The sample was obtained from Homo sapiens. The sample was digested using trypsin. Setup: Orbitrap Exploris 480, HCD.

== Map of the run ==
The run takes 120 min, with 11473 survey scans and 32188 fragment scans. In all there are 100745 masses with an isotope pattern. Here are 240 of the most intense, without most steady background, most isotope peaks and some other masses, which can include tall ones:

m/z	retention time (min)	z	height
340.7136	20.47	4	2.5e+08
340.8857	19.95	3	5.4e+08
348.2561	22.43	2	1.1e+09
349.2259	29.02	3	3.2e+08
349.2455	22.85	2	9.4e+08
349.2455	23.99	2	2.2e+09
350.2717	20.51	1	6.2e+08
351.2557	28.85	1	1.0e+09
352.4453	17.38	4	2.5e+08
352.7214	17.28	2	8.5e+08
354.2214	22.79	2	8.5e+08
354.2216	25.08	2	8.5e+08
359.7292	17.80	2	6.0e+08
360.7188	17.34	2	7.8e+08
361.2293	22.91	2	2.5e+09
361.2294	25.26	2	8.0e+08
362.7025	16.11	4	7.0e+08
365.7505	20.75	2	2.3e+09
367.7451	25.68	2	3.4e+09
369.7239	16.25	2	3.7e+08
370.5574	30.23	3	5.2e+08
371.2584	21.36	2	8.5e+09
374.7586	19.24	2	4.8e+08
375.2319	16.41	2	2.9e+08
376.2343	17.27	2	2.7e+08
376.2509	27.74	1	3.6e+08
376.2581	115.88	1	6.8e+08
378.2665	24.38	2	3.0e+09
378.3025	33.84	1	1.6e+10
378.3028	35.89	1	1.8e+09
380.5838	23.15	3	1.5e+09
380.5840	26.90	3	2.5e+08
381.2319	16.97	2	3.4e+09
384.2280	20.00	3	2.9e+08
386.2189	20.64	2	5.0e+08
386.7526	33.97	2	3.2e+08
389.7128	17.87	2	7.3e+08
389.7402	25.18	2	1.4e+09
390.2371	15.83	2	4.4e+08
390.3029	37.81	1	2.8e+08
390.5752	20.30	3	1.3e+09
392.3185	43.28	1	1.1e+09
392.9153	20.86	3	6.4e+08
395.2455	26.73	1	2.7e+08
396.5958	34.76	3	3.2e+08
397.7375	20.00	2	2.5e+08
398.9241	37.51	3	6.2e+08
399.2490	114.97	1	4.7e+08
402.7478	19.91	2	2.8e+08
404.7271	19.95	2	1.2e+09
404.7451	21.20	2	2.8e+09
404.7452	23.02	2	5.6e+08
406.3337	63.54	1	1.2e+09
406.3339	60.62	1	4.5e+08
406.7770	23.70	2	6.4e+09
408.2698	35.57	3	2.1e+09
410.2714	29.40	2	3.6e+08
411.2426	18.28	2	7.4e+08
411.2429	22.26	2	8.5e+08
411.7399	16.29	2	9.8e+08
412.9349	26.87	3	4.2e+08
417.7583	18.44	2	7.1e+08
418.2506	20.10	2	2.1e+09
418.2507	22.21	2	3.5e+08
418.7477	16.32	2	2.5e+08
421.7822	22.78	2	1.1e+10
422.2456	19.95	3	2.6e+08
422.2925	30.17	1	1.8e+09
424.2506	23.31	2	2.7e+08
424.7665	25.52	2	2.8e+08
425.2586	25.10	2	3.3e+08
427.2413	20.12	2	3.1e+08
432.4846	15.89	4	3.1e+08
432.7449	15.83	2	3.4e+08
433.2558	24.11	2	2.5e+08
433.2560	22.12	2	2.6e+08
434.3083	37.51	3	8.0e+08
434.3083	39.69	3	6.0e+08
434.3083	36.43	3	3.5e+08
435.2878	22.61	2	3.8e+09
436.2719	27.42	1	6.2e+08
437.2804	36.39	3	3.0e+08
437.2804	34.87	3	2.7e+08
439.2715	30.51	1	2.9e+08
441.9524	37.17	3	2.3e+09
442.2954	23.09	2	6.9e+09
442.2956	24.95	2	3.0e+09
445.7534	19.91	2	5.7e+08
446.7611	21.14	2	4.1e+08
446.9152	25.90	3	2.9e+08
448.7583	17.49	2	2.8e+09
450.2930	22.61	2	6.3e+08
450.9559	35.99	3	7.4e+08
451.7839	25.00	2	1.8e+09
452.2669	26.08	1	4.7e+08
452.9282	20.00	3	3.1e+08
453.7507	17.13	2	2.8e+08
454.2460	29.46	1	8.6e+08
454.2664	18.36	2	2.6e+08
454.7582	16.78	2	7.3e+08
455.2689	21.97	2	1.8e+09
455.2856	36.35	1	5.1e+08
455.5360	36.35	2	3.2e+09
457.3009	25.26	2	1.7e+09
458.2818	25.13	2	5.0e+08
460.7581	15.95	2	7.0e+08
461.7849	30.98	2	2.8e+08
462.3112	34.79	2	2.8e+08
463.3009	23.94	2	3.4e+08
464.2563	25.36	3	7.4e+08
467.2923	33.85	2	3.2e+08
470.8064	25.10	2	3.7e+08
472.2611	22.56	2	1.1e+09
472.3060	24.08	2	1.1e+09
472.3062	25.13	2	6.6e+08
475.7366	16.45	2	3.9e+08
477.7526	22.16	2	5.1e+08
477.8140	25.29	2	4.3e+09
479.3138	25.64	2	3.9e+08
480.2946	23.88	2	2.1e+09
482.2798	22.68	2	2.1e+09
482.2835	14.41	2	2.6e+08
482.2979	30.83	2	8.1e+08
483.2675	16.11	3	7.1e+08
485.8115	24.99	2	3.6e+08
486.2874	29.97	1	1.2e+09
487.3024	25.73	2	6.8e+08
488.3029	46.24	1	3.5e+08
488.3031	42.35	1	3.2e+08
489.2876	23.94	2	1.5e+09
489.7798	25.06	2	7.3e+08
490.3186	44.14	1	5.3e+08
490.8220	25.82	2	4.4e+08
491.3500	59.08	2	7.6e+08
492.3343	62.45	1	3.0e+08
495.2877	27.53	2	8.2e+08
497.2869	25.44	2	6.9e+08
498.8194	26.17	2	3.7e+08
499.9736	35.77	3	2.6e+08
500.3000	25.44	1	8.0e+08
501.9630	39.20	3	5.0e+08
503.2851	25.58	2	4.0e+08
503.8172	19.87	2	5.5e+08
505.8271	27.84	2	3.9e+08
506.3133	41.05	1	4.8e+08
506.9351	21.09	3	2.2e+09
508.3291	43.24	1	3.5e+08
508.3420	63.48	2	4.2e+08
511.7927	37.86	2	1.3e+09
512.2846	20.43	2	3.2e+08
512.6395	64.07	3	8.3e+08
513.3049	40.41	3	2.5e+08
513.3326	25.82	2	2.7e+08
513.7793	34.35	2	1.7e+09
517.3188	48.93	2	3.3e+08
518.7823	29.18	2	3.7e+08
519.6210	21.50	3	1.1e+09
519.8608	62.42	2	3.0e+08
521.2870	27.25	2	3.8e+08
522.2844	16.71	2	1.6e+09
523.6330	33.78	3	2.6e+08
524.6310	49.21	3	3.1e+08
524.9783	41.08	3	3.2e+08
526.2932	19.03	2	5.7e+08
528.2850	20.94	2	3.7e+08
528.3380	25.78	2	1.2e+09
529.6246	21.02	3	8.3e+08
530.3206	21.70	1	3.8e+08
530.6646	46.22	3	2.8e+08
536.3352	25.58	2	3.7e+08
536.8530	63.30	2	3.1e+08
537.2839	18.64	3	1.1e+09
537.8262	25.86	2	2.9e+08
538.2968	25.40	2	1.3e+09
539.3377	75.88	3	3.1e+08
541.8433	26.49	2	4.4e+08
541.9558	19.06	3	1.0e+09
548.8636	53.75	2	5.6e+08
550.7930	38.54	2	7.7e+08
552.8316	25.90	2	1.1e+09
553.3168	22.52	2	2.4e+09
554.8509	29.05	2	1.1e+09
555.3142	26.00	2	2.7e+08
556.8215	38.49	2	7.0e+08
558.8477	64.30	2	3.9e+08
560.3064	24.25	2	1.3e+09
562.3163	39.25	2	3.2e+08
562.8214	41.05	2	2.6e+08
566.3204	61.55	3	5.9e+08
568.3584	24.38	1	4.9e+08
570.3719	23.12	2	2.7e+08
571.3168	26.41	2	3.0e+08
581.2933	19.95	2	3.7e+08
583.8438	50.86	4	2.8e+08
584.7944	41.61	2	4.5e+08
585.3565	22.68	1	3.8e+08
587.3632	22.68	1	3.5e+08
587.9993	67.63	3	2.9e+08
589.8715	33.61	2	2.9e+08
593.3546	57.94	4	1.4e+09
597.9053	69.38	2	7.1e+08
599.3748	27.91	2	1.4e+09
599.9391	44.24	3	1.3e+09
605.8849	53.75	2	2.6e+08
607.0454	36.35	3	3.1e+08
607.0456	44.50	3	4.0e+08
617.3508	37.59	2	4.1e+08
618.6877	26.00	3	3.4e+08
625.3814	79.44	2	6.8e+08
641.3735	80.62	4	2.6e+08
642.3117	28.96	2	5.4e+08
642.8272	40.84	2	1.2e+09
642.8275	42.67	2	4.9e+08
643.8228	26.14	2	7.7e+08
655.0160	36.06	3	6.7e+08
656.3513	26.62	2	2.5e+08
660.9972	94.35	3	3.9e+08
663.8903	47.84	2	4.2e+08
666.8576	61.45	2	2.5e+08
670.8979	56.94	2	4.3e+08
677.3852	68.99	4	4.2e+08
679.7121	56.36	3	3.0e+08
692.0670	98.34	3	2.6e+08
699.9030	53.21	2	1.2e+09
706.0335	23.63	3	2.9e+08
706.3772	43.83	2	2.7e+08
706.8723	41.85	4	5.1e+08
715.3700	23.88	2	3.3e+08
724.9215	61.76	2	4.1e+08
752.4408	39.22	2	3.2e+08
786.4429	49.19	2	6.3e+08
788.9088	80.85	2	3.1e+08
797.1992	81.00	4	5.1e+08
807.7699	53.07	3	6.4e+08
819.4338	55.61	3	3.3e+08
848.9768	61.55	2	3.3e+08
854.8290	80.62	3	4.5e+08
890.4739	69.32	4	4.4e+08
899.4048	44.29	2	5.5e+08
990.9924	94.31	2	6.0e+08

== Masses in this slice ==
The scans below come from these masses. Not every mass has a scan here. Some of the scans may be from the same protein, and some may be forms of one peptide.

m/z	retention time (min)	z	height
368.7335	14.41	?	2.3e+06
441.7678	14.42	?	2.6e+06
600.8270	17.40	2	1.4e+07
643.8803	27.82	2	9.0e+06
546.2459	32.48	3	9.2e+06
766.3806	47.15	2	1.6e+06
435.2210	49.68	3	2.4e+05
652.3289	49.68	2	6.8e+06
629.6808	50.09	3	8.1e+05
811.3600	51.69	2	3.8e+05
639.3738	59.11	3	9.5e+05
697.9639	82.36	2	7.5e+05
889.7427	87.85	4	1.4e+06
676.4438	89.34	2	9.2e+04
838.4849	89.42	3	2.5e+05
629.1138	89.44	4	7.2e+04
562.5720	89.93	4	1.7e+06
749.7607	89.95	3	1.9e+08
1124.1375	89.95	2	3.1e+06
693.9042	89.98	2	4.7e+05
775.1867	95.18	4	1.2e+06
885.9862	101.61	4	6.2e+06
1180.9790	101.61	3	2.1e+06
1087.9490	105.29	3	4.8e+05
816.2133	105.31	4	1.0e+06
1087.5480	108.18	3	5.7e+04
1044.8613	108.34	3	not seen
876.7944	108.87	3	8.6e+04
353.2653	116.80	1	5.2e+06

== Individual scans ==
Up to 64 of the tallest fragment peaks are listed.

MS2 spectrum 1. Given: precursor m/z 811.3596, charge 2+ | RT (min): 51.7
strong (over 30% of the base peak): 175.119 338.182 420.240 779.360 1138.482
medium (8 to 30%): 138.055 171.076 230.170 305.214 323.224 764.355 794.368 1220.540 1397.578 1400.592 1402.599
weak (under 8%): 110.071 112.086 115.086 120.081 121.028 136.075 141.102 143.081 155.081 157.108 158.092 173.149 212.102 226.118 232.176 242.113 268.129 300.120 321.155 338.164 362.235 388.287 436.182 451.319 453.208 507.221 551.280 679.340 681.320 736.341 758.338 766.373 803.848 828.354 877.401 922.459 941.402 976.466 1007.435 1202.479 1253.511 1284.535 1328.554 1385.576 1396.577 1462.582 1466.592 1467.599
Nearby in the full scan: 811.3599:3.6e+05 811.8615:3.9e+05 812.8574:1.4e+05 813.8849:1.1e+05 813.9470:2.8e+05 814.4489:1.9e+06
Call: (tmtpro)-N(deam)MQDM(ox)VEDYR
Conf.: very strong, 99%
What each peak is: immonium R-NH3 at 112.086 | immonium Y at 136.075 | y1-H2O+ at 157.108 | y1-NH3+ at 158.092 | y1+ at 175.119 | tag ion at 305.214 | y2-NH3+ at 321.155 | y2+ at 338.182 | b1+ at 420.240 | y3-NH3+ at 436.182 | y3+ at 453.208 | b2+ at 551.280 | b3+ at 679.340 | y5+ at 681.320 | y6-CH4SO+ at 764.355 | a4+ at 766.373 | precursor-CH4SO++ at 779.360 | b4+ at 794.368 | y6+ at 828.354 | b5-CH4SO+ at 877.401 | b5+ at 941.402 | b6-CH4SO+ at 976.466 | y8-CH4SO+ at 1007.435 | y9-CH4SO+ at 1138.482 | y9+ at 1202.479 | b8-CH4SO+ at 1220.540 | b8+ at 1284.535

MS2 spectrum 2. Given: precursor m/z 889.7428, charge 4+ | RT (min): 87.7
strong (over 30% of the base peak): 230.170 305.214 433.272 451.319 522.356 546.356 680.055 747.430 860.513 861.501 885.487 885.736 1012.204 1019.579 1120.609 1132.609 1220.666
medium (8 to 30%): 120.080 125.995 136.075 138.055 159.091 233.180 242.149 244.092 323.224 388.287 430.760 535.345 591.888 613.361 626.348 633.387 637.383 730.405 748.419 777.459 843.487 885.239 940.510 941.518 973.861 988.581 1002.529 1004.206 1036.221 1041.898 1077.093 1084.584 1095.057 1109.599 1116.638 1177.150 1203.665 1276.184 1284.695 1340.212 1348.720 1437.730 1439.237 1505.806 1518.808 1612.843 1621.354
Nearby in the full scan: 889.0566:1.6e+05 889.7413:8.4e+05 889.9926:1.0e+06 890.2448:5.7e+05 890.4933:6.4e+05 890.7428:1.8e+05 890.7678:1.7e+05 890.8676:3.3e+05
Call: (tmtpro)-QISNLQQSISDAEQRGENALK(tmtpro)DAK(tmtpro)
Conf.: very strong, 99%
What each peak is: internal LQ at 242.149 | internal EN at 244.092 | tag ion at 305.214 | b1+ at 433.272 | y1+ at 451.319 | y2+ at 522.356 | y4++ at 535.345 | b2+ at 546.356 | y5++ at 591.888 | y11+++ at 613.361 | b3+ at 633.387 | y3+ at 637.383 | y13+++ at 680.055 | b4-NH3+ at 730.405 | b4+ at 747.430 | y9++ at 777.459 | b5-NH3+ at 843.487 | b5+ at 860.513 | precursor-H2O++++ at 885.239 | precursor-NH3++++ at 885.487 | precursor-NH3++++ M+1 at 885.736 | b21+++ at 973.861 | b6+ at 988.581 | y22+++ at 1004.206 | b22+++ at 1012.204 | y13++ at 1019.579 | y23+++ at 1041.898 | y14++ at 1077.093 | b17++ at 1095.057 | b7+ at 1116.638 | y15++ at 1120.609 | y16++ at 1177.150 | b8+ at 1203.665 | y17++ at 1220.666 | y18-NH3++ at 1276.184 | y18++ at 1284.695 | y19-NH3++ at 1340.212 | y19++ at 1348.720 | y22++ at 1505.806 | b11+ at 1518.808

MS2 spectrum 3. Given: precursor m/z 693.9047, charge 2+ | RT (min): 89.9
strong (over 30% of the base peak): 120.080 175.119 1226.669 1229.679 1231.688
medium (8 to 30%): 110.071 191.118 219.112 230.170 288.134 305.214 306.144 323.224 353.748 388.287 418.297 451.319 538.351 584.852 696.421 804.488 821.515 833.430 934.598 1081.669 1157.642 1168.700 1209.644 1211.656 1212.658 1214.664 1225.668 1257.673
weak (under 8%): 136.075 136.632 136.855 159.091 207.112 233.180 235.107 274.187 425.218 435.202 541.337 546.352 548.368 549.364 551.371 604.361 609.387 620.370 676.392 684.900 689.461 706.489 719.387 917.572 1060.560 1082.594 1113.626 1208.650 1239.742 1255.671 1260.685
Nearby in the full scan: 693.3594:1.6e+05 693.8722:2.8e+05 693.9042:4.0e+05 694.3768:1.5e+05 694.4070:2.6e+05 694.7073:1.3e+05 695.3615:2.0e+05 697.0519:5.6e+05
Call: FASFIDK(tmtpro)VR
Conf.: very strong, 99%
What each peak is: immonium F at 120.080 | y1+ at 175.119 | a2+ at 191.118 | b2+ at 219.112 | y2+ at 274.187 | b3-H2O+ at 288.134 | tag ion at 305.214 | b3+ at 306.144 | b4-H2O+ at 435.202 | y6++ at 541.337 | y7++ at 584.852 | y8++ at 620.370 | precursor-H2O++ at 684.900 | y3-NH3+ at 689.461 | y3+ at 706.489 | y4-NH3+ at 804.488 | y4+ at 821.515 | y5-NH3+ at 917.572 | y5+ at 934.598 | y6+ at 1081.669 | b7+ at 1113.626 | y7+ at 1168.700 | y8+ at 1239.742

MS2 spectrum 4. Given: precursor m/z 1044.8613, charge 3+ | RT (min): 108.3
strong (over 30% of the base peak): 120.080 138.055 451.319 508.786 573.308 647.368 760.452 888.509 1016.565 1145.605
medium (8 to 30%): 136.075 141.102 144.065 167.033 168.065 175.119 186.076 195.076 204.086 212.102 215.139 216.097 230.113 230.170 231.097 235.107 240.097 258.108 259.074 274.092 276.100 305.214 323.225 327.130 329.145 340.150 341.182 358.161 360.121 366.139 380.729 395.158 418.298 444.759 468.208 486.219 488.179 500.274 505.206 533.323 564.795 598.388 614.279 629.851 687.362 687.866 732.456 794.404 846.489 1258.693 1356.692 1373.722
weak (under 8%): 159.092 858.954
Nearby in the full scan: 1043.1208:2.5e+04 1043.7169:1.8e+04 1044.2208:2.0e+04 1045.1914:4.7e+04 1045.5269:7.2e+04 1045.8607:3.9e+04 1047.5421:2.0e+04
Call: (tmtpro)-LDNLQQEIDFLTALYQAELSQM(ox)QT
Conf.: strong, 90%
What each peak is: immonium F at 120.080 | immonium Y at 136.075 | internal LT at 215.139 | internal SQ at 216.097 | y2-H2O+ at 230.113 | y2-NH3+ at 231.097 | internal QE-H2O at 240.097 | internal QE at 258.108 | internal QM(ox) at 276.100 | tag ion at 305.214 | internal QAE at 329.145 | internal EID-H2O at 340.150 | internal EID at 358.161 | y3+ at 395.158 | b1+ at 418.298 | internal QEID at 486.219 | y4-H2O+ at 505.206 | b2+ at 533.323 | b3+ at 647.368 | a4+ at 732.456 | b4+ at 760.452 | b5+ at 888.509 | b6+ at 1016.565 | b7+ at 1145.605 | b8+ at 1258.693 | b9-NH3+ at 1356.692 | b9+ at 1373.722

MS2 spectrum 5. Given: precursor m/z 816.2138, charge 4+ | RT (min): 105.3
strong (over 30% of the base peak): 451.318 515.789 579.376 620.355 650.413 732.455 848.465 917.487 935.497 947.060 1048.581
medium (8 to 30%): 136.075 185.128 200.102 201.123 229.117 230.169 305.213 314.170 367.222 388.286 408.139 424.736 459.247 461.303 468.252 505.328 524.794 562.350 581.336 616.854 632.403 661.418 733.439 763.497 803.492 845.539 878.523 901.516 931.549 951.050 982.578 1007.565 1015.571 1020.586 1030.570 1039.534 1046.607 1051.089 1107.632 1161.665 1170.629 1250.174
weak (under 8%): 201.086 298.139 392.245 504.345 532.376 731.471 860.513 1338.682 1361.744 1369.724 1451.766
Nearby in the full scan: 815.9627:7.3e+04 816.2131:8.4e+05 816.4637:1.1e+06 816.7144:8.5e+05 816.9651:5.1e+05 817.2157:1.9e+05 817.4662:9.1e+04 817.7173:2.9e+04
Call: (tmtpro)-SLDLDSIIAEVK(tmtpro)AQYEDIAQK(tmtpro)
Conf.: very strong, 99%
What each peak is: immonium Y at 136.075 | internal IA at 185.128 | internal AQ at 200.102 | internal AE at 201.086 | internal SI at 201.123 | internal LD at 229.117 | tag ion at 305.213 | internal IAE at 314.170 | b1+ at 392.245 | internal YED at 408.139 | y1+ at 451.318 | internal K(tmtpro)A at 504.345 | b2+ at 505.328 | internal VK(tmtpro) at 532.376 | y2-NH3+ at 562.350 | y2+ at 579.376 | b3+ at 620.355 | y3-H2O+ at 632.403 | y3+ at 650.413 | internal EVK(tmtpro) at 661.418 | internal VK(tmtpro)AQ at 731.471 | internal AEVK(tmtpro) at 732.455 | b4+ at 733.439 | y4+ at 763.497 | b5+ at 848.465 | y5-H2O+ at 860.513 | y5+ at 878.523 | y10++ at 901.516 | b6-H2O+ at 917.487 | b6+ at 935.497 | b12++ at 947.060 | y11++ at 951.050 | b13++ at 982.578 | y6+ at 1007.565 | y12++ at 1015.571 | a7+ at 1020.586 | b7-H2O+ at 1030.570 | b14++ at 1046.607 | b7+ at 1048.581 | y13++ at 1051.089 | y14++ at 1107.632 | b8+ at 1161.665 | y7+ at 1170.629 | b17++ at 1250.174 | b10+ at 1361.744 | y9+ at 1369.724

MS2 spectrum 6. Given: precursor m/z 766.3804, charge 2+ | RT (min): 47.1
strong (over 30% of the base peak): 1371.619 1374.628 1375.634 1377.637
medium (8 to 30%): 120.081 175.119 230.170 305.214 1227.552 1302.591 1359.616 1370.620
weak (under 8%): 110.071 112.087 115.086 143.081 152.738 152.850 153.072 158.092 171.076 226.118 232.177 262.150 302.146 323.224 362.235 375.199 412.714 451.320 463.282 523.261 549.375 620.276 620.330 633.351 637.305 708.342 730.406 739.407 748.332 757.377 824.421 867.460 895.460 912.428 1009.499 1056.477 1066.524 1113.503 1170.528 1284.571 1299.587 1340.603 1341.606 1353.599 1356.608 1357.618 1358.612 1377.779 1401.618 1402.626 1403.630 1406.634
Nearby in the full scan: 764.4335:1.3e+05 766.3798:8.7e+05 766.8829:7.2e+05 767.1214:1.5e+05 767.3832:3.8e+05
Call: (tmtpro)-GGGGSFGAGGGFGSR
Conf.: very strong, 99%
What each peak is: immonium R-NH3 at 112.087 | immonium F at 120.081 | y1-NH3+ at 158.092 | y1+ at 175.119 | y2+ at 262.150 | y3-NH3+ at 302.146 | tag ion at 305.214 | b1+ at 362.235 | y5+ at 523.261 | y7-NH3+ at 620.276 | b5+ at 620.330 | y7+ at 637.305 | y8+ at 708.342 | y9-NH3+ at 748.332 | precursor-H2O++ at 757.377 | b7+ at 824.421 | a8+ at 867.460 | b8+ at 895.460 | y10+ at 912.428 | b10+ at 1009.499 | y12+ at 1056.477 | b11+ at 1066.524 | y13+ at 1113.503 | y14+ at 1170.528

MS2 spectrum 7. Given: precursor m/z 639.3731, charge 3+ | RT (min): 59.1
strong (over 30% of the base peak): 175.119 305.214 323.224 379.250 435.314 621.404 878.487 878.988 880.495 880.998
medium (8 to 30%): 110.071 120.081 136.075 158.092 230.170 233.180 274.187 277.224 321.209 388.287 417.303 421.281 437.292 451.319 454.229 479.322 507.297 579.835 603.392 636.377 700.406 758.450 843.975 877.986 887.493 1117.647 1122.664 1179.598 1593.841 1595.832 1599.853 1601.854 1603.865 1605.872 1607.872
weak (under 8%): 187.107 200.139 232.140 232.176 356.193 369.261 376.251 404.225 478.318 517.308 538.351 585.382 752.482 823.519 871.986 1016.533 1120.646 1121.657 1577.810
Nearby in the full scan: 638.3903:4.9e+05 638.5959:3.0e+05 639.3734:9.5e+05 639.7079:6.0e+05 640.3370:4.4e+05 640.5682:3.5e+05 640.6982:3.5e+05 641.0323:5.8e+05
Call: (tmtpro)-K(tmtpro)YEELQITAGR
Conf.: very strong, 99%
What each peak is: immonium Y at 136.075 | y1-NH3+ at 158.092 | y1+ at 175.119 | y2+ at 232.140 | tag ion at 305.214 | b1++ at 369.261 | y4+ at 404.225 | y5+ at 517.308 | b4++ at 579.835 | b5++ at 636.377 | b6++ at 700.406 | y7+ at 758.450 | y8+ at 887.493 | y9+ at 1016.533 | y10+ at 1179.598

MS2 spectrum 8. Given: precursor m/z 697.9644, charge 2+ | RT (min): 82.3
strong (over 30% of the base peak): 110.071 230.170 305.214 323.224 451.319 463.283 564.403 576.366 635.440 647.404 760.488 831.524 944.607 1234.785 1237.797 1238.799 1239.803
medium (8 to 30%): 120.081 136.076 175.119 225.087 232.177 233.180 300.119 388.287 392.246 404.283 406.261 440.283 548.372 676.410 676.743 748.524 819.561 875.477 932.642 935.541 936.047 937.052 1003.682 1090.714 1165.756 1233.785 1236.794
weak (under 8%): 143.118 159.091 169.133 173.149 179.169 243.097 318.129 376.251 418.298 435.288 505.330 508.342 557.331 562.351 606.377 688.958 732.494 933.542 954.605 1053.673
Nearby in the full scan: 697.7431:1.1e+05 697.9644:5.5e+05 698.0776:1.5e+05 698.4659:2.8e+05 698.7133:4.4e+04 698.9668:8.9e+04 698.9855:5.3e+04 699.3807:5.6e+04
Call: (tmtpro)-SALALAIK(tmtpro)
Conf.: very strong, 99%
What each peak is: tag ion at 305.214 | b1+ at 392.246 | a2+ at 435.288 | y1+ at 451.319 | b2+ at 463.283 | a3+ at 548.372 | y2+ at 564.403 | b3+ at 576.366 | y3+ at 635.440 | b4+ at 647.404 | precursor-H2O++ at 688.958 | a5+ at 732.494 | y4+ at 748.524 | b5+ at 760.488 | y5+ at 819.561 | b6+ at 831.524 | y6+ at 932.642 | b7+ at 944.607 | y7+ at 1003.682

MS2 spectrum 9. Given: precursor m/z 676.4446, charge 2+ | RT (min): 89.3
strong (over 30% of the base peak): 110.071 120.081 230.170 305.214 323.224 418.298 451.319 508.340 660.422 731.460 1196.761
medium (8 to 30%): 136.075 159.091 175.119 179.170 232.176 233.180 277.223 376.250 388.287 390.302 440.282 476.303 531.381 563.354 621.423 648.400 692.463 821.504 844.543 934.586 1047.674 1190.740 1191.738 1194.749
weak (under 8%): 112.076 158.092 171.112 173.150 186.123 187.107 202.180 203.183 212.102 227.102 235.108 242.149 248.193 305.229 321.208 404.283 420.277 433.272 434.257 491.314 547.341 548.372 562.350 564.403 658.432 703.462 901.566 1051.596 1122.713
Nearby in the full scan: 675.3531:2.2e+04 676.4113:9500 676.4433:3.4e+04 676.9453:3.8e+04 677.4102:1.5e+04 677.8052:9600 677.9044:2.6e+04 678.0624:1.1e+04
Call: (tmtpro)-LLEALGK(tmtpro)
Conf.: weak, 50%
Alternatives: (tmtpro)-IIEALGK(tmtpro) - weak, 50%
What each peak is under the best match: internal ALG at 242.149 | tag ion at 305.214 | a1+ at 390.302 | b1+ at 418.298 | y1+ at 451.319 | y2-NH3+ at 491.314 | y2+ at 508.340 | b2+ at 531.381 | y3+ at 621.423 | b3+ at 660.422 | y4+ at 692.463 | a4+ at 703.462 | b4+ at 731.460 | y5+ at 821.504 | b5+ at 844.543 | b6+ at 901.566 | y6+ at 934.586

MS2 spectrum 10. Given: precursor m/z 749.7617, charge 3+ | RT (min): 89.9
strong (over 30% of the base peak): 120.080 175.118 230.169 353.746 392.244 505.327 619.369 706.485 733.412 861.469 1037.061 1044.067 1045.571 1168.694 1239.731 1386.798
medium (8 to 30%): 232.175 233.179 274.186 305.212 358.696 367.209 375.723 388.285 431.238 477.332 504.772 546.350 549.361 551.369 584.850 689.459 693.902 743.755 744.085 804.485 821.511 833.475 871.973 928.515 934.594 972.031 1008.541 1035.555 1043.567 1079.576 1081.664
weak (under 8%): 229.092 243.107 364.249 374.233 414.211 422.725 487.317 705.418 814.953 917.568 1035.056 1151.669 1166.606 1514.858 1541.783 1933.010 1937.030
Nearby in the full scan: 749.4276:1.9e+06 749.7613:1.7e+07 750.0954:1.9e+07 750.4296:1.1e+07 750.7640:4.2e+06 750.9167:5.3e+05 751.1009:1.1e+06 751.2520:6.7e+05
Against scan 3, the neutral mass is about 860.47 Da heavier. Recurring here: scan 3's y2+, y3+, y4+, y5+, y6+, y7+, y7++ and y8+. Moved by the same mass: that scan's b2+ to 1079.576 (b7+ here), b3+ to 1166.606 (b8+ here).
Call: (tmtpro)-SLNNQFASFIDK(tmtpro)VR
Conf.: very strong, 99%
What each peak is: immonium F at 120.080 | y1+ at 175.118 | internal NN at 229.092 | internal NQ at 243.107 | y2+ at 274.186 | tag ion at 305.212 | y3++ at 353.746 | a1+ at 364.249 | b1+ at 392.244 | a2+ at 477.332 | b2-H2O+ at 487.317 | b2+ at 505.327 | y7++ at 584.850 | b3+ at 619.369 | y3-NH3+ at 689.459 | y9++ at 693.902 | a4+ at 705.418 | y3+ at 706.485 | b4+ at 733.412 | precursor-H2O+++ at 743.755 | precursor-NH3+++ at 744.085 | y4-NH3+ at 804.485 | y11++ at 814.953 | y4+ at 821.511 | a5+ at 833.475 | b5+ at 861.469 | y12++ at 871.973 | y5-NH3+ at 917.568 | y13++ at 928.515 | y5+ at 934.594 | b6+ at 1008.541 | b7+ at 1079.576 | y6+ at 1081.664 | y7-NH3+ at 1151.669 | b8+ at 1166.606 | y7+ at 1168.694 | y8+ at 1239.731 | y9+ at 1386.798 | y10+ at 1514.858 | b11+ at 1541.783

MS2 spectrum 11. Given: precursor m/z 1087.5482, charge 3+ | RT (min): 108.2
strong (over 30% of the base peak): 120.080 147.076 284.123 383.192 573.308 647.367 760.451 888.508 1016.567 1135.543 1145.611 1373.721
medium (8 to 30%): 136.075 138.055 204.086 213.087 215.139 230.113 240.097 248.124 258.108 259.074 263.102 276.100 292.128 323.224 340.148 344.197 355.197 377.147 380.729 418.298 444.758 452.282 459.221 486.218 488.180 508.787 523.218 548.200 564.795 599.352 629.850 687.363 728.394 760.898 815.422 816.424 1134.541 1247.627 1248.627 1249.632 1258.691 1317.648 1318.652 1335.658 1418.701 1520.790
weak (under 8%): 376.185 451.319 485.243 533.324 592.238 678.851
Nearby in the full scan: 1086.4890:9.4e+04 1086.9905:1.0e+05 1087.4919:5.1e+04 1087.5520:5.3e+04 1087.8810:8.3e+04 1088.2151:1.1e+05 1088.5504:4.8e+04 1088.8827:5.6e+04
Against scan 4, this peptide measures about 128.06 Da heavier. Recurring here: scan 4's b2+, b3+, b4+, b5+, b6+, b7+, b8+ and b9+. Shifted by that mass: that scan's y3+ to 523.218 (y4+ here).
Call: (tmtpro)-LDNLQQEIDFLTALYQAELSQM(ox)QTQ
Conf.: very strong, 99%
What each peak is: immonium F at 120.080 | immonium Y at 136.075 | y1+ at 147.076 | y2-H2O+ at 230.113 | y2+ at 248.124 | y3+ at 376.185 | internal M(ox)QT at 377.147 | b1+ at 418.298 | y4-CH4SO+ at 459.221 | internal QEID at 486.218 | y4+ at 523.218 | b2+ at 533.324 | b3+ at 647.367 | b4+ at 760.451 | b5+ at 888.508 | b6+ at 1016.567 | b7+ at 1145.611 | b8+ at 1258.691 | b9+ at 1373.721 | b10+ at 1520.790

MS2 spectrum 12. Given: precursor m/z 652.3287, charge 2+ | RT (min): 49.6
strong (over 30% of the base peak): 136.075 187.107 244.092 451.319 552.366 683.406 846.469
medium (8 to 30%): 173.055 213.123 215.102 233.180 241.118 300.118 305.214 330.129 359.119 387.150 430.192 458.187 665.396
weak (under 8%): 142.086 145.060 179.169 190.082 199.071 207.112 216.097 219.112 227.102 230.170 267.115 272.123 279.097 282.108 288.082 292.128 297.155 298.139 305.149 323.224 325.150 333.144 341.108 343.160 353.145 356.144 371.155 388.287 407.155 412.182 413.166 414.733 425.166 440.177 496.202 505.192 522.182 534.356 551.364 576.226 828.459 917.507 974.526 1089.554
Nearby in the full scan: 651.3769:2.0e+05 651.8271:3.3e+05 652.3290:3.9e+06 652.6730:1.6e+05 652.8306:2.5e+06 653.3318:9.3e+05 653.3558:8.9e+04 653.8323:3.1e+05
Call: DVDGAYMTK(tmtpro)
Conf.: very strong, 99%
What each peak is: immonium Y at 136.075 | internal DG-CO at 145.060 | internal DG at 173.055 | a2+ at 187.107 | b2+ at 215.102 | internal DGA at 244.092 | internal VDG at 272.123 | internal GAY at 292.128 | tag ion at 305.214 | b3+ at 330.129 | internal VDGA at 343.160 | b4+ at 387.150 | internal DGAY at 407.155 | y4-H2O++ at 414.733 | a5+ at 430.192 | b5-H2O+ at 440.177 | y1+ at 451.319 | b5+ at 458.187 | y2-H2O+ at 534.356 | y2+ at 552.366 | y3-H2O+ at 665.396 | y3+ at 683.406 | y4-H2O+ at 828.459 | y4+ at 846.469 | y5+ at 917.507 | y6+ at 974.526 | y7+ at 1089.554

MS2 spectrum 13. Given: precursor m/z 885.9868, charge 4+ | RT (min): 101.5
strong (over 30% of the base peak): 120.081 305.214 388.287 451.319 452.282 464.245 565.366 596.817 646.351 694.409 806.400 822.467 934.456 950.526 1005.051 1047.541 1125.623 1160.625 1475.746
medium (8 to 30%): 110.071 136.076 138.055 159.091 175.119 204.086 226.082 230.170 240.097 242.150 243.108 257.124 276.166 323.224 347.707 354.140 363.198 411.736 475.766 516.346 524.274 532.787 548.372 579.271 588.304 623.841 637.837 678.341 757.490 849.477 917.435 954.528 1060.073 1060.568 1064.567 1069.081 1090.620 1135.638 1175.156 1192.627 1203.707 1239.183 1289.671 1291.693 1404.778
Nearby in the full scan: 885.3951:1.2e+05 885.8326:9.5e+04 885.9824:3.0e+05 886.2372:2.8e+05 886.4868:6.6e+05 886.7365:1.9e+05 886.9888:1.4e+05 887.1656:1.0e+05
Call: (tmtpro)-FLEQQNQVLQTK(tmtpro)WELLQQVDTSTR
Conf.: very strong, 99%
What each peak is: immonium F at 120.081 | immonium W at 159.091 | y1+ at 175.119 | internal LQ at 242.150 | internal QN at 243.108 | internal QQ at 257.124 | y2+ at 276.166 | tag ion at 305.214 | y3+ at 363.198 | b1+ at 452.282 | y4+ at 464.245 | y9++ at 524.274 | b2+ at 565.366 | y5+ at 579.271 | y6+ at 678.341 | b3+ at 694.409 | y7+ at 806.400 | b4+ at 822.467 | internal TK(tmtpro)WE at 849.477 | y8-NH3+ at 917.435 | y8+ at 934.456 | b5+ at 950.526 | y13++ at 954.528 | y14++ at 1005.051 | y9+ at 1047.541 | y15-H2O++ at 1060.073 | y15-NH3++ at 1060.568 | b6+ at 1064.567 | y15++ at 1069.081 | y16++ at 1125.623 | y10+ at 1160.625 | y17++ at 1175.156 | b7+ at 1192.627 | y18++ at 1239.183 | y11+ at 1289.671 | b8+ at 1291.693 | b9+ at 1404.778 | y12+ at 1475.746

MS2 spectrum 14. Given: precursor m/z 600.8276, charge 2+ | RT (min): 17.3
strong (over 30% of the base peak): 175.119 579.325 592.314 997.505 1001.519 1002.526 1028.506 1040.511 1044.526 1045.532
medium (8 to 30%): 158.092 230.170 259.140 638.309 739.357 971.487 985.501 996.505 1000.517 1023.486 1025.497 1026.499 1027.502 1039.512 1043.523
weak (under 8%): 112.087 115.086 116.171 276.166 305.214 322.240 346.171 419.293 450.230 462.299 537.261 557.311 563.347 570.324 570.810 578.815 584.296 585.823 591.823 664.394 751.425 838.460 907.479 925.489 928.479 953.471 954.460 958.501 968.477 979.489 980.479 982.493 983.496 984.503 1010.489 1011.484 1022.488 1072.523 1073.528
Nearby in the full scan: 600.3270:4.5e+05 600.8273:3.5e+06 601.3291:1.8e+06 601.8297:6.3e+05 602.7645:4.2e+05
Call: (tmtpro)-R(cit)TTSSSTR
Conf.: strong, 90%
What each peak is: immonium R-NH3 at 112.087 | y1-NH3+ at 158.092 | y1+ at 175.119 | y2-NH3+ at 259.140 | y2+ at 276.166 | tag ion at 305.214 | y3-NH3+ at 346.171 | y4+ at 450.230 | b1+ at 462.299 | y5+ at 537.261 | b2+ at 563.347 | precursor-H2O++ at 591.823 | precursor-NH3++ at 592.314 | y6+ at 638.309 | b3+ at 664.394 | y7+ at 739.357 | b4+ at 751.425 | b5+ at 838.460 | b6-H2O+ at 907.479 | b6+ at 925.489

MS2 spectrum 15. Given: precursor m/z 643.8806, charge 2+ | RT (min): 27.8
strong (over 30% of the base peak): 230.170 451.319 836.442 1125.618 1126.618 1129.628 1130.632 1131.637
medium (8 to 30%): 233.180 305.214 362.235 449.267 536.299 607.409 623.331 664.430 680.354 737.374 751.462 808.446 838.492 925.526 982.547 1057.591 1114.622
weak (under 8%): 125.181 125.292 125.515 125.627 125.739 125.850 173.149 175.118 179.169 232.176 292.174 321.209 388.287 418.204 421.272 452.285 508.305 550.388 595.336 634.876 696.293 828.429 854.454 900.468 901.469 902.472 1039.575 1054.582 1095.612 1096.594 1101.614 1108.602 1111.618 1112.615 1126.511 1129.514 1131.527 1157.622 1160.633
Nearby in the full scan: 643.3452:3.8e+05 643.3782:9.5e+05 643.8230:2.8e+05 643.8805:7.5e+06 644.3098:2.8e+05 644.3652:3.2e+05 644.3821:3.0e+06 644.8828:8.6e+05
Call: (tmtpro)-GSSSGGVK(tmtpro)
Conf.: very strong, 99%
What each peak is: tag ion at 305.214 | b1+ at 362.235 | a2+ at 421.272 | b2+ at 449.267 | y1+ at 451.319 | a3+ at 508.305 | b3+ at 536.299 | y2+ at 550.388 | a4+ at 595.336 | y3+ at 607.409 | b4+ at 623.331 | precursor-H2O++ at 634.876 | y4+ at 664.430 | b5+ at 680.354 | b6+ at 737.374 | y5+ at 751.462 | a7+ at 808.446 | b7+ at 836.442 | y6+ at 838.492 | y7+ at 925.526

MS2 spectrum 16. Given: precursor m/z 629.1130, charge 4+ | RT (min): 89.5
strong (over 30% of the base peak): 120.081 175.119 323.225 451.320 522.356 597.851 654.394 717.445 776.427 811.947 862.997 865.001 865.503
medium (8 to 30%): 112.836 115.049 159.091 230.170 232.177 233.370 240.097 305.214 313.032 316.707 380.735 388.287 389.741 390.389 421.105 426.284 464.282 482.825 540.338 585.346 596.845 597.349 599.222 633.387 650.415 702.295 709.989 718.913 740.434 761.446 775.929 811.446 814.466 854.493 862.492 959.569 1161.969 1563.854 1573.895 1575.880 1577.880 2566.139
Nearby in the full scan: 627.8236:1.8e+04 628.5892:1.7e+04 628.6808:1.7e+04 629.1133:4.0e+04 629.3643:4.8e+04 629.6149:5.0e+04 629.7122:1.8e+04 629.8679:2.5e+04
Call: (tmtpro)-NK(tmtpro)LN(deam)DLEDALQQAK(tmtpro)
Conf.: very strong, 98%
What each peak is: tag ion at 305.214 | y4++ at 389.741 | b2++ at 426.284 | y1+ at 451.320 | b3++ at 482.825 | y2+ at 522.356 | b4++ at 540.338 | b5++ at 597.851 | y3-NH3+ at 633.387 | y3+ at 650.415 | b6++ at 654.394 | b7++ at 718.913 | y4-NH3+ at 761.446 | b8++ at 776.427 | b9++ at 811.947

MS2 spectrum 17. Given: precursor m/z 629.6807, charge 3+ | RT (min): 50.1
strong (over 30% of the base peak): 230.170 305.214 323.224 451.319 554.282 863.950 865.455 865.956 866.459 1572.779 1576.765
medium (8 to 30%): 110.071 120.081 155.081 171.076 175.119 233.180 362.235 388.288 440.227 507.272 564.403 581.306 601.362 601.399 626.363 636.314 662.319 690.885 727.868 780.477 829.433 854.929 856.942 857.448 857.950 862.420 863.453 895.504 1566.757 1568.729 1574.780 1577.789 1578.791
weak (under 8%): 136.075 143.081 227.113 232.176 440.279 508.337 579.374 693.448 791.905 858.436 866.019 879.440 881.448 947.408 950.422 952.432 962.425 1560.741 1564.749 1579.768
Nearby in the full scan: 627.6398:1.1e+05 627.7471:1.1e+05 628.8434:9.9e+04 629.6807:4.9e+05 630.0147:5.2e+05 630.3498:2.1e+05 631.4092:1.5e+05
Call: (tmtpro)-SDQ(deam)SRLDSELK(tmtpro)
Conf.: very strong, 99%
What each peak is: tag ion at 305.214 | b5++ at 440.227 | y1+ at 451.319 | b2+ at 507.272 | b7++ at 554.282 | y2+ at 564.403 | y8++ at 626.363 | b3+ at 636.314 | b9++ at 662.319 | y9++ at 690.885 | y3+ at 693.448 | y4+ at 780.477 | b5-NH3+ at 862.420 | b5+ at 879.440 | y5+ at 895.504

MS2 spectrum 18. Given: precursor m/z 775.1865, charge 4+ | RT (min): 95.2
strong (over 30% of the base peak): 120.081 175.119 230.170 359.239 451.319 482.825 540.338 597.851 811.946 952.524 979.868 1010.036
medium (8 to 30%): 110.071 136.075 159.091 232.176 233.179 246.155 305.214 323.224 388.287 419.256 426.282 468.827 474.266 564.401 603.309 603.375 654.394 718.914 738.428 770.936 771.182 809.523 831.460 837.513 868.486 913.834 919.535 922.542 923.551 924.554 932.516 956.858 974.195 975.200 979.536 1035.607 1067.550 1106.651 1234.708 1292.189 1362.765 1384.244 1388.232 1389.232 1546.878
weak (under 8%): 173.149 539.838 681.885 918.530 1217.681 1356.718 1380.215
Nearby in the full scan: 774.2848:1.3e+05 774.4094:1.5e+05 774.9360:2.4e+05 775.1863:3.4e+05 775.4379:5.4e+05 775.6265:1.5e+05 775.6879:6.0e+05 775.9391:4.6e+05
Against scan 16, this peptide measures about 584.29 Da heavier. Recurring here: that scan's b2++, b3++, b4++, b5++, b6++, b7++ and b9++. Moved by the same mass, divided by the ion's charge: scan 16's y1+ to 1035.607 (y6+ here), y2+ to 1106.651 (y7+ here), y3+ to 1234.708 (y8+ here), y4++ to 681.885 (y9++ here).
Call: (tmtpro)-NK(tmtpro)LN(deam)DLEDALQQAK(tmtpro)EDLAR
Conf.: very strong, 99%
What each peak is: y1+ at 175.119 | y2+ at 246.155 | tag ion at 305.214 | y3+ at 359.239 | b1+ at 419.256 | b2++ at 426.282 | y4+ at 474.266 | b3++ at 482.825 | b4++ at 540.338 | b5++ at 597.851 | y5+ at 603.309 | b6++ at 654.394 | y9++ at 681.885 | b7++ at 718.914 | y10++ at 738.428 | precursor-NH3++++ at 770.936 | precursor-NH3++++ M+1 at 771.182 | b9++ at 811.946 | y12++ at 831.460 | b10++ at 868.486 | b16+++ at 913.834 | b11++ at 932.516 | y14++ at 952.524 | y15++ at 1010.036 | y6+ at 1035.607 | y16++ at 1067.550 | y7+ at 1106.651 | y8-NH3+ at 1217.681 | y8+ at 1234.708 | y9+ at 1362.765 | y11+ at 1546.878

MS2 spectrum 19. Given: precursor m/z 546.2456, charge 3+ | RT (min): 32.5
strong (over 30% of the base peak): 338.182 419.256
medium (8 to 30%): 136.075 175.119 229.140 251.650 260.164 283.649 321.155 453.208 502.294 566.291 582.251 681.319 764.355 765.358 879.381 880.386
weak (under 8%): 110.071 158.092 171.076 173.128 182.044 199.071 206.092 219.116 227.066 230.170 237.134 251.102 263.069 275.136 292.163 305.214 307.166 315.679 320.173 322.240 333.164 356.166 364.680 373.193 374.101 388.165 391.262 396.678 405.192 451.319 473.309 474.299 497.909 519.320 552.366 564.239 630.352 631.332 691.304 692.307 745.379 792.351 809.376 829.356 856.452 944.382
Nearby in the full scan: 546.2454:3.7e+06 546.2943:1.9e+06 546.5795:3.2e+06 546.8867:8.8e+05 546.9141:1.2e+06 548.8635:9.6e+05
Compared with scan 1, this peptide measures about 15.01 Da heavier. The peaks in common include that scan's y1+, y2+, y3+ and y5+. Shifted by that mass: scan 1's b2+ to 566.291, b4+ to 809.376.
Call: (tmtpro)-NM(ox)QDM(ox)VEDYR
Conf.: very strong, 99%
What each peak is: immonium Y at 136.075 | y1-NH3+ at 158.092 | y1+ at 175.119 | internal DM(ox) at 263.069 | tag ion at 305.214 | y2-H2O+ at 320.173 | y2-NH3+ at 321.155 | y2+ at 338.182 | a1+ at 391.262 | b1+ at 419.256 | y3+ at 453.208 | b2-CH4SO+ at 502.294 | y4-H2O+ at 564.239 | b2+ at 566.291 | y4+ at 582.251 | b3-CH4SO+ at 630.352 | y5+ at 681.319 | b4-CH4SO+ at 745.379 | y6-CH4SO+ at 764.355 | b4-NH3+ at 792.351 | b4+ at 809.376 | y7-CH4SO+ at 879.381

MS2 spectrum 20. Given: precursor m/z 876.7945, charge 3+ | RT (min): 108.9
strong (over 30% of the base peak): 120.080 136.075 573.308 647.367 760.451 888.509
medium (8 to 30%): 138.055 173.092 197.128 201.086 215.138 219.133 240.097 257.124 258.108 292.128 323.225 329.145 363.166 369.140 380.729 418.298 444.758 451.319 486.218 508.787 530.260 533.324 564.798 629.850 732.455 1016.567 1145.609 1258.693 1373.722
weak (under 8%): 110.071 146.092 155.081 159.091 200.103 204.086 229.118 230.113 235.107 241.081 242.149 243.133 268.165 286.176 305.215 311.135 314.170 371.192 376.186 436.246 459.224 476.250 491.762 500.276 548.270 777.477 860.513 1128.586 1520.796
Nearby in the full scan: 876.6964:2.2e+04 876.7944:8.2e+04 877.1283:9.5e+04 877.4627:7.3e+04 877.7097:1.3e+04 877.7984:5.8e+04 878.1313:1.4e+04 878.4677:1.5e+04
Compared with scan 4, this peptide measures about 504.20 Da lighter. The peaks in common include scan 4's b2+, b3+, b4+, b5+, b6+, b7+, b8+ and b9+.
Call: (tmtpro)-LDNLQQEIDFLTALYQAELS
Conf.: very strong, 99%
What each peak is: immonium F at 120.080 | immonium Y at 136.075 | internal TA-H2O at 155.081 | internal TA at 173.092 | internal LT-H2O at 197.128 | internal QA at 200.103 | internal AE at 201.086 | internal LT at 215.138 | y2+ at 219.133 | internal ID at 229.118 | internal QE-CO at 230.113 | internal QE-H2O at 240.097 | internal LQ at 242.149 | internal EI at 243.133 | internal QQ at 257.124 | internal QE at 258.108 | internal LTA-H2O at 268.165 | internal LTA at 286.176 | internal YQ at 292.128 | tag ion at 305.215 | internal QAE-H2O at 311.135 | internal AEL at 314.170 | internal QAE at 329.145 | internal YQA at 363.166 | internal QEI at 371.192 | internal IDF at 376.186 | b1+ at 418.298 | internal ALYQ at 476.250 | internal QEID at 486.218 | b2+ at 533.324 | b3+ at 647.367 | a4+ at 732.455 | b4+ at 760.451 | a5+ at 860.513 | b5+ at 888.509 | b6+ at 1016.567 | b7-NH3+ at 1128.586 | b7+ at 1145.609 | b8+ at 1258.693 | b9+ at 1373.722 | b10+ at 1520.796

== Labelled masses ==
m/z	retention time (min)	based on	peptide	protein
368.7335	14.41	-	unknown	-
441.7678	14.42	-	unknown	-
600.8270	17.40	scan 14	(tmtpro)-R(cit)TTSSSTR	KRT1 (or a close relative), a contaminant
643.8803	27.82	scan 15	(tmtpro)-GSSSGGVK(tmtpro)	KRT1 (or a close relative), a contaminant
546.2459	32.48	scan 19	(tmtpro)-NM(ox)QDM(ox)VEDYR	KRT1 (or a close relative), a contaminant
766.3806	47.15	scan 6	(tmtpro)-GGGGSFGAGGGFGSR	KRT1 (or a close relative), a contaminant
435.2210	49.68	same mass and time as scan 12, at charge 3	DVDGAYMTK(tmtpro)	KRT1 (or a close relative), a contaminant
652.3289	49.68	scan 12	DVDGAYMTK(tmtpro)	KRT1 (or a close relative), a contaminant
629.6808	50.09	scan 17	(tmtpro)-SDQ(deam)SRLDSELK(tmtpro)	KRT1 (or a close relative), a contaminant
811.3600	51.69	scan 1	(tmtpro)-N(deam)MQDM(ox)VEDYR	KRT1 (or a close relative), a contaminant
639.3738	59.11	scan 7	(tmtpro)-K(tmtpro)YEELQITAGR	KRT1 (or a close relative), a contaminant
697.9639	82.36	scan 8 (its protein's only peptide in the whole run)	(tmtpro)-SALALAIK(tmtpro)	PSMA4 (rests on one peptide)
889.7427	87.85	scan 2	(tmtpro)-QISNLQQSISDAEQRGENALK(tmtpro)DAK(tmtpro)	KRT1 (or a close relative), a contaminant
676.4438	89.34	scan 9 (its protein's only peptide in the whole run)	(tmtpro)-LLEALGK(tmtpro) (I or L uncertain)	MYO9B (or a close relative) (rests on one peptide)
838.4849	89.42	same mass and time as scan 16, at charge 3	(tmtpro)-NK(tmtpro)LN(deam)DLEDALQQAK(tmtpro)	KRT1 (or a close relative), a contaminant
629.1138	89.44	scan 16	(tmtpro)-NK(tmtpro)LN(deam)DLEDALQQAK(tmtpro)	KRT1 (or a close relative), a contaminant
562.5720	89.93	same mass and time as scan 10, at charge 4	(tmtpro)-SLNNQFASFIDK(tmtpro)VR	KRT1 (or a close relative), a contaminant
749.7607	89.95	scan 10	(tmtpro)-SLNNQFASFIDK(tmtpro)VR	KRT1 (or a close relative), a contaminant
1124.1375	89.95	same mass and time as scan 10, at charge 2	(tmtpro)-SLNNQFASFIDK(tmtpro)VR	KRT1 (or a close relative), a contaminant
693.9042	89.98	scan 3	FASFIDK(tmtpro)VR	KRT1 (or a close relative), a contaminant
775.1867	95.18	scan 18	(tmtpro)-NK(tmtpro)LN(deam)DLEDALQQAK(tmtpro)EDLAR	KRT1 (or a close relative), a contaminant
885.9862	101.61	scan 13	(tmtpro)-FLEQQNQVLQTK(tmtpro)WELLQQVDTSTR	KRT1 (or a close relative), a contaminant
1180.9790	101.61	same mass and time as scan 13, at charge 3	(tmtpro)-FLEQQNQVLQTK(tmtpro)WELLQQVDTSTR	KRT1 (or a close relative), a contaminant
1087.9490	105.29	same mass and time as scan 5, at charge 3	(tmtpro)-SLDLDSIIAEVK(tmtpro)AQYEDIAQK(tmtpro)	KRT1 (or a close relative), a contaminant
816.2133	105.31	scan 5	(tmtpro)-SLDLDSIIAEVK(tmtpro)AQYEDIAQK(tmtpro)	KRT1 (or a close relative), a contaminant
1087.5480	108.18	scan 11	(tmtpro)-LDNLQQEIDFLTALYQAELSQM(ox)QTQ	KRT1 (or a close relative), a contaminant
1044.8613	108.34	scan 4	(tmtpro)-LDNLQQEIDFLTALYQAELSQM(ox)QT	KRT1 (or a close relative), a contaminant
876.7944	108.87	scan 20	(tmtpro)-LDNLQQEIDFLTALYQAELS	KRT1 (or a close relative), a contaminant
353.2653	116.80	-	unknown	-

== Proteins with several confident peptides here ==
- Scans 1, 2, 3, 4, 5, 6, 7, 10, 11, 12, 13, 14, 15, 16, 17, 18, 19 and 20: 17 peptides of Keratin, type II cytoskeletal 1 (KRT1, P04264), a common contaminant. These scans cover residues 30-37, 51-65, 186-223, 247-267, 290-298, 305-329, 344-364, 376-386, 418-460 and 617-624 of its 644 residues. 2 of the peptides could also come from a close relative.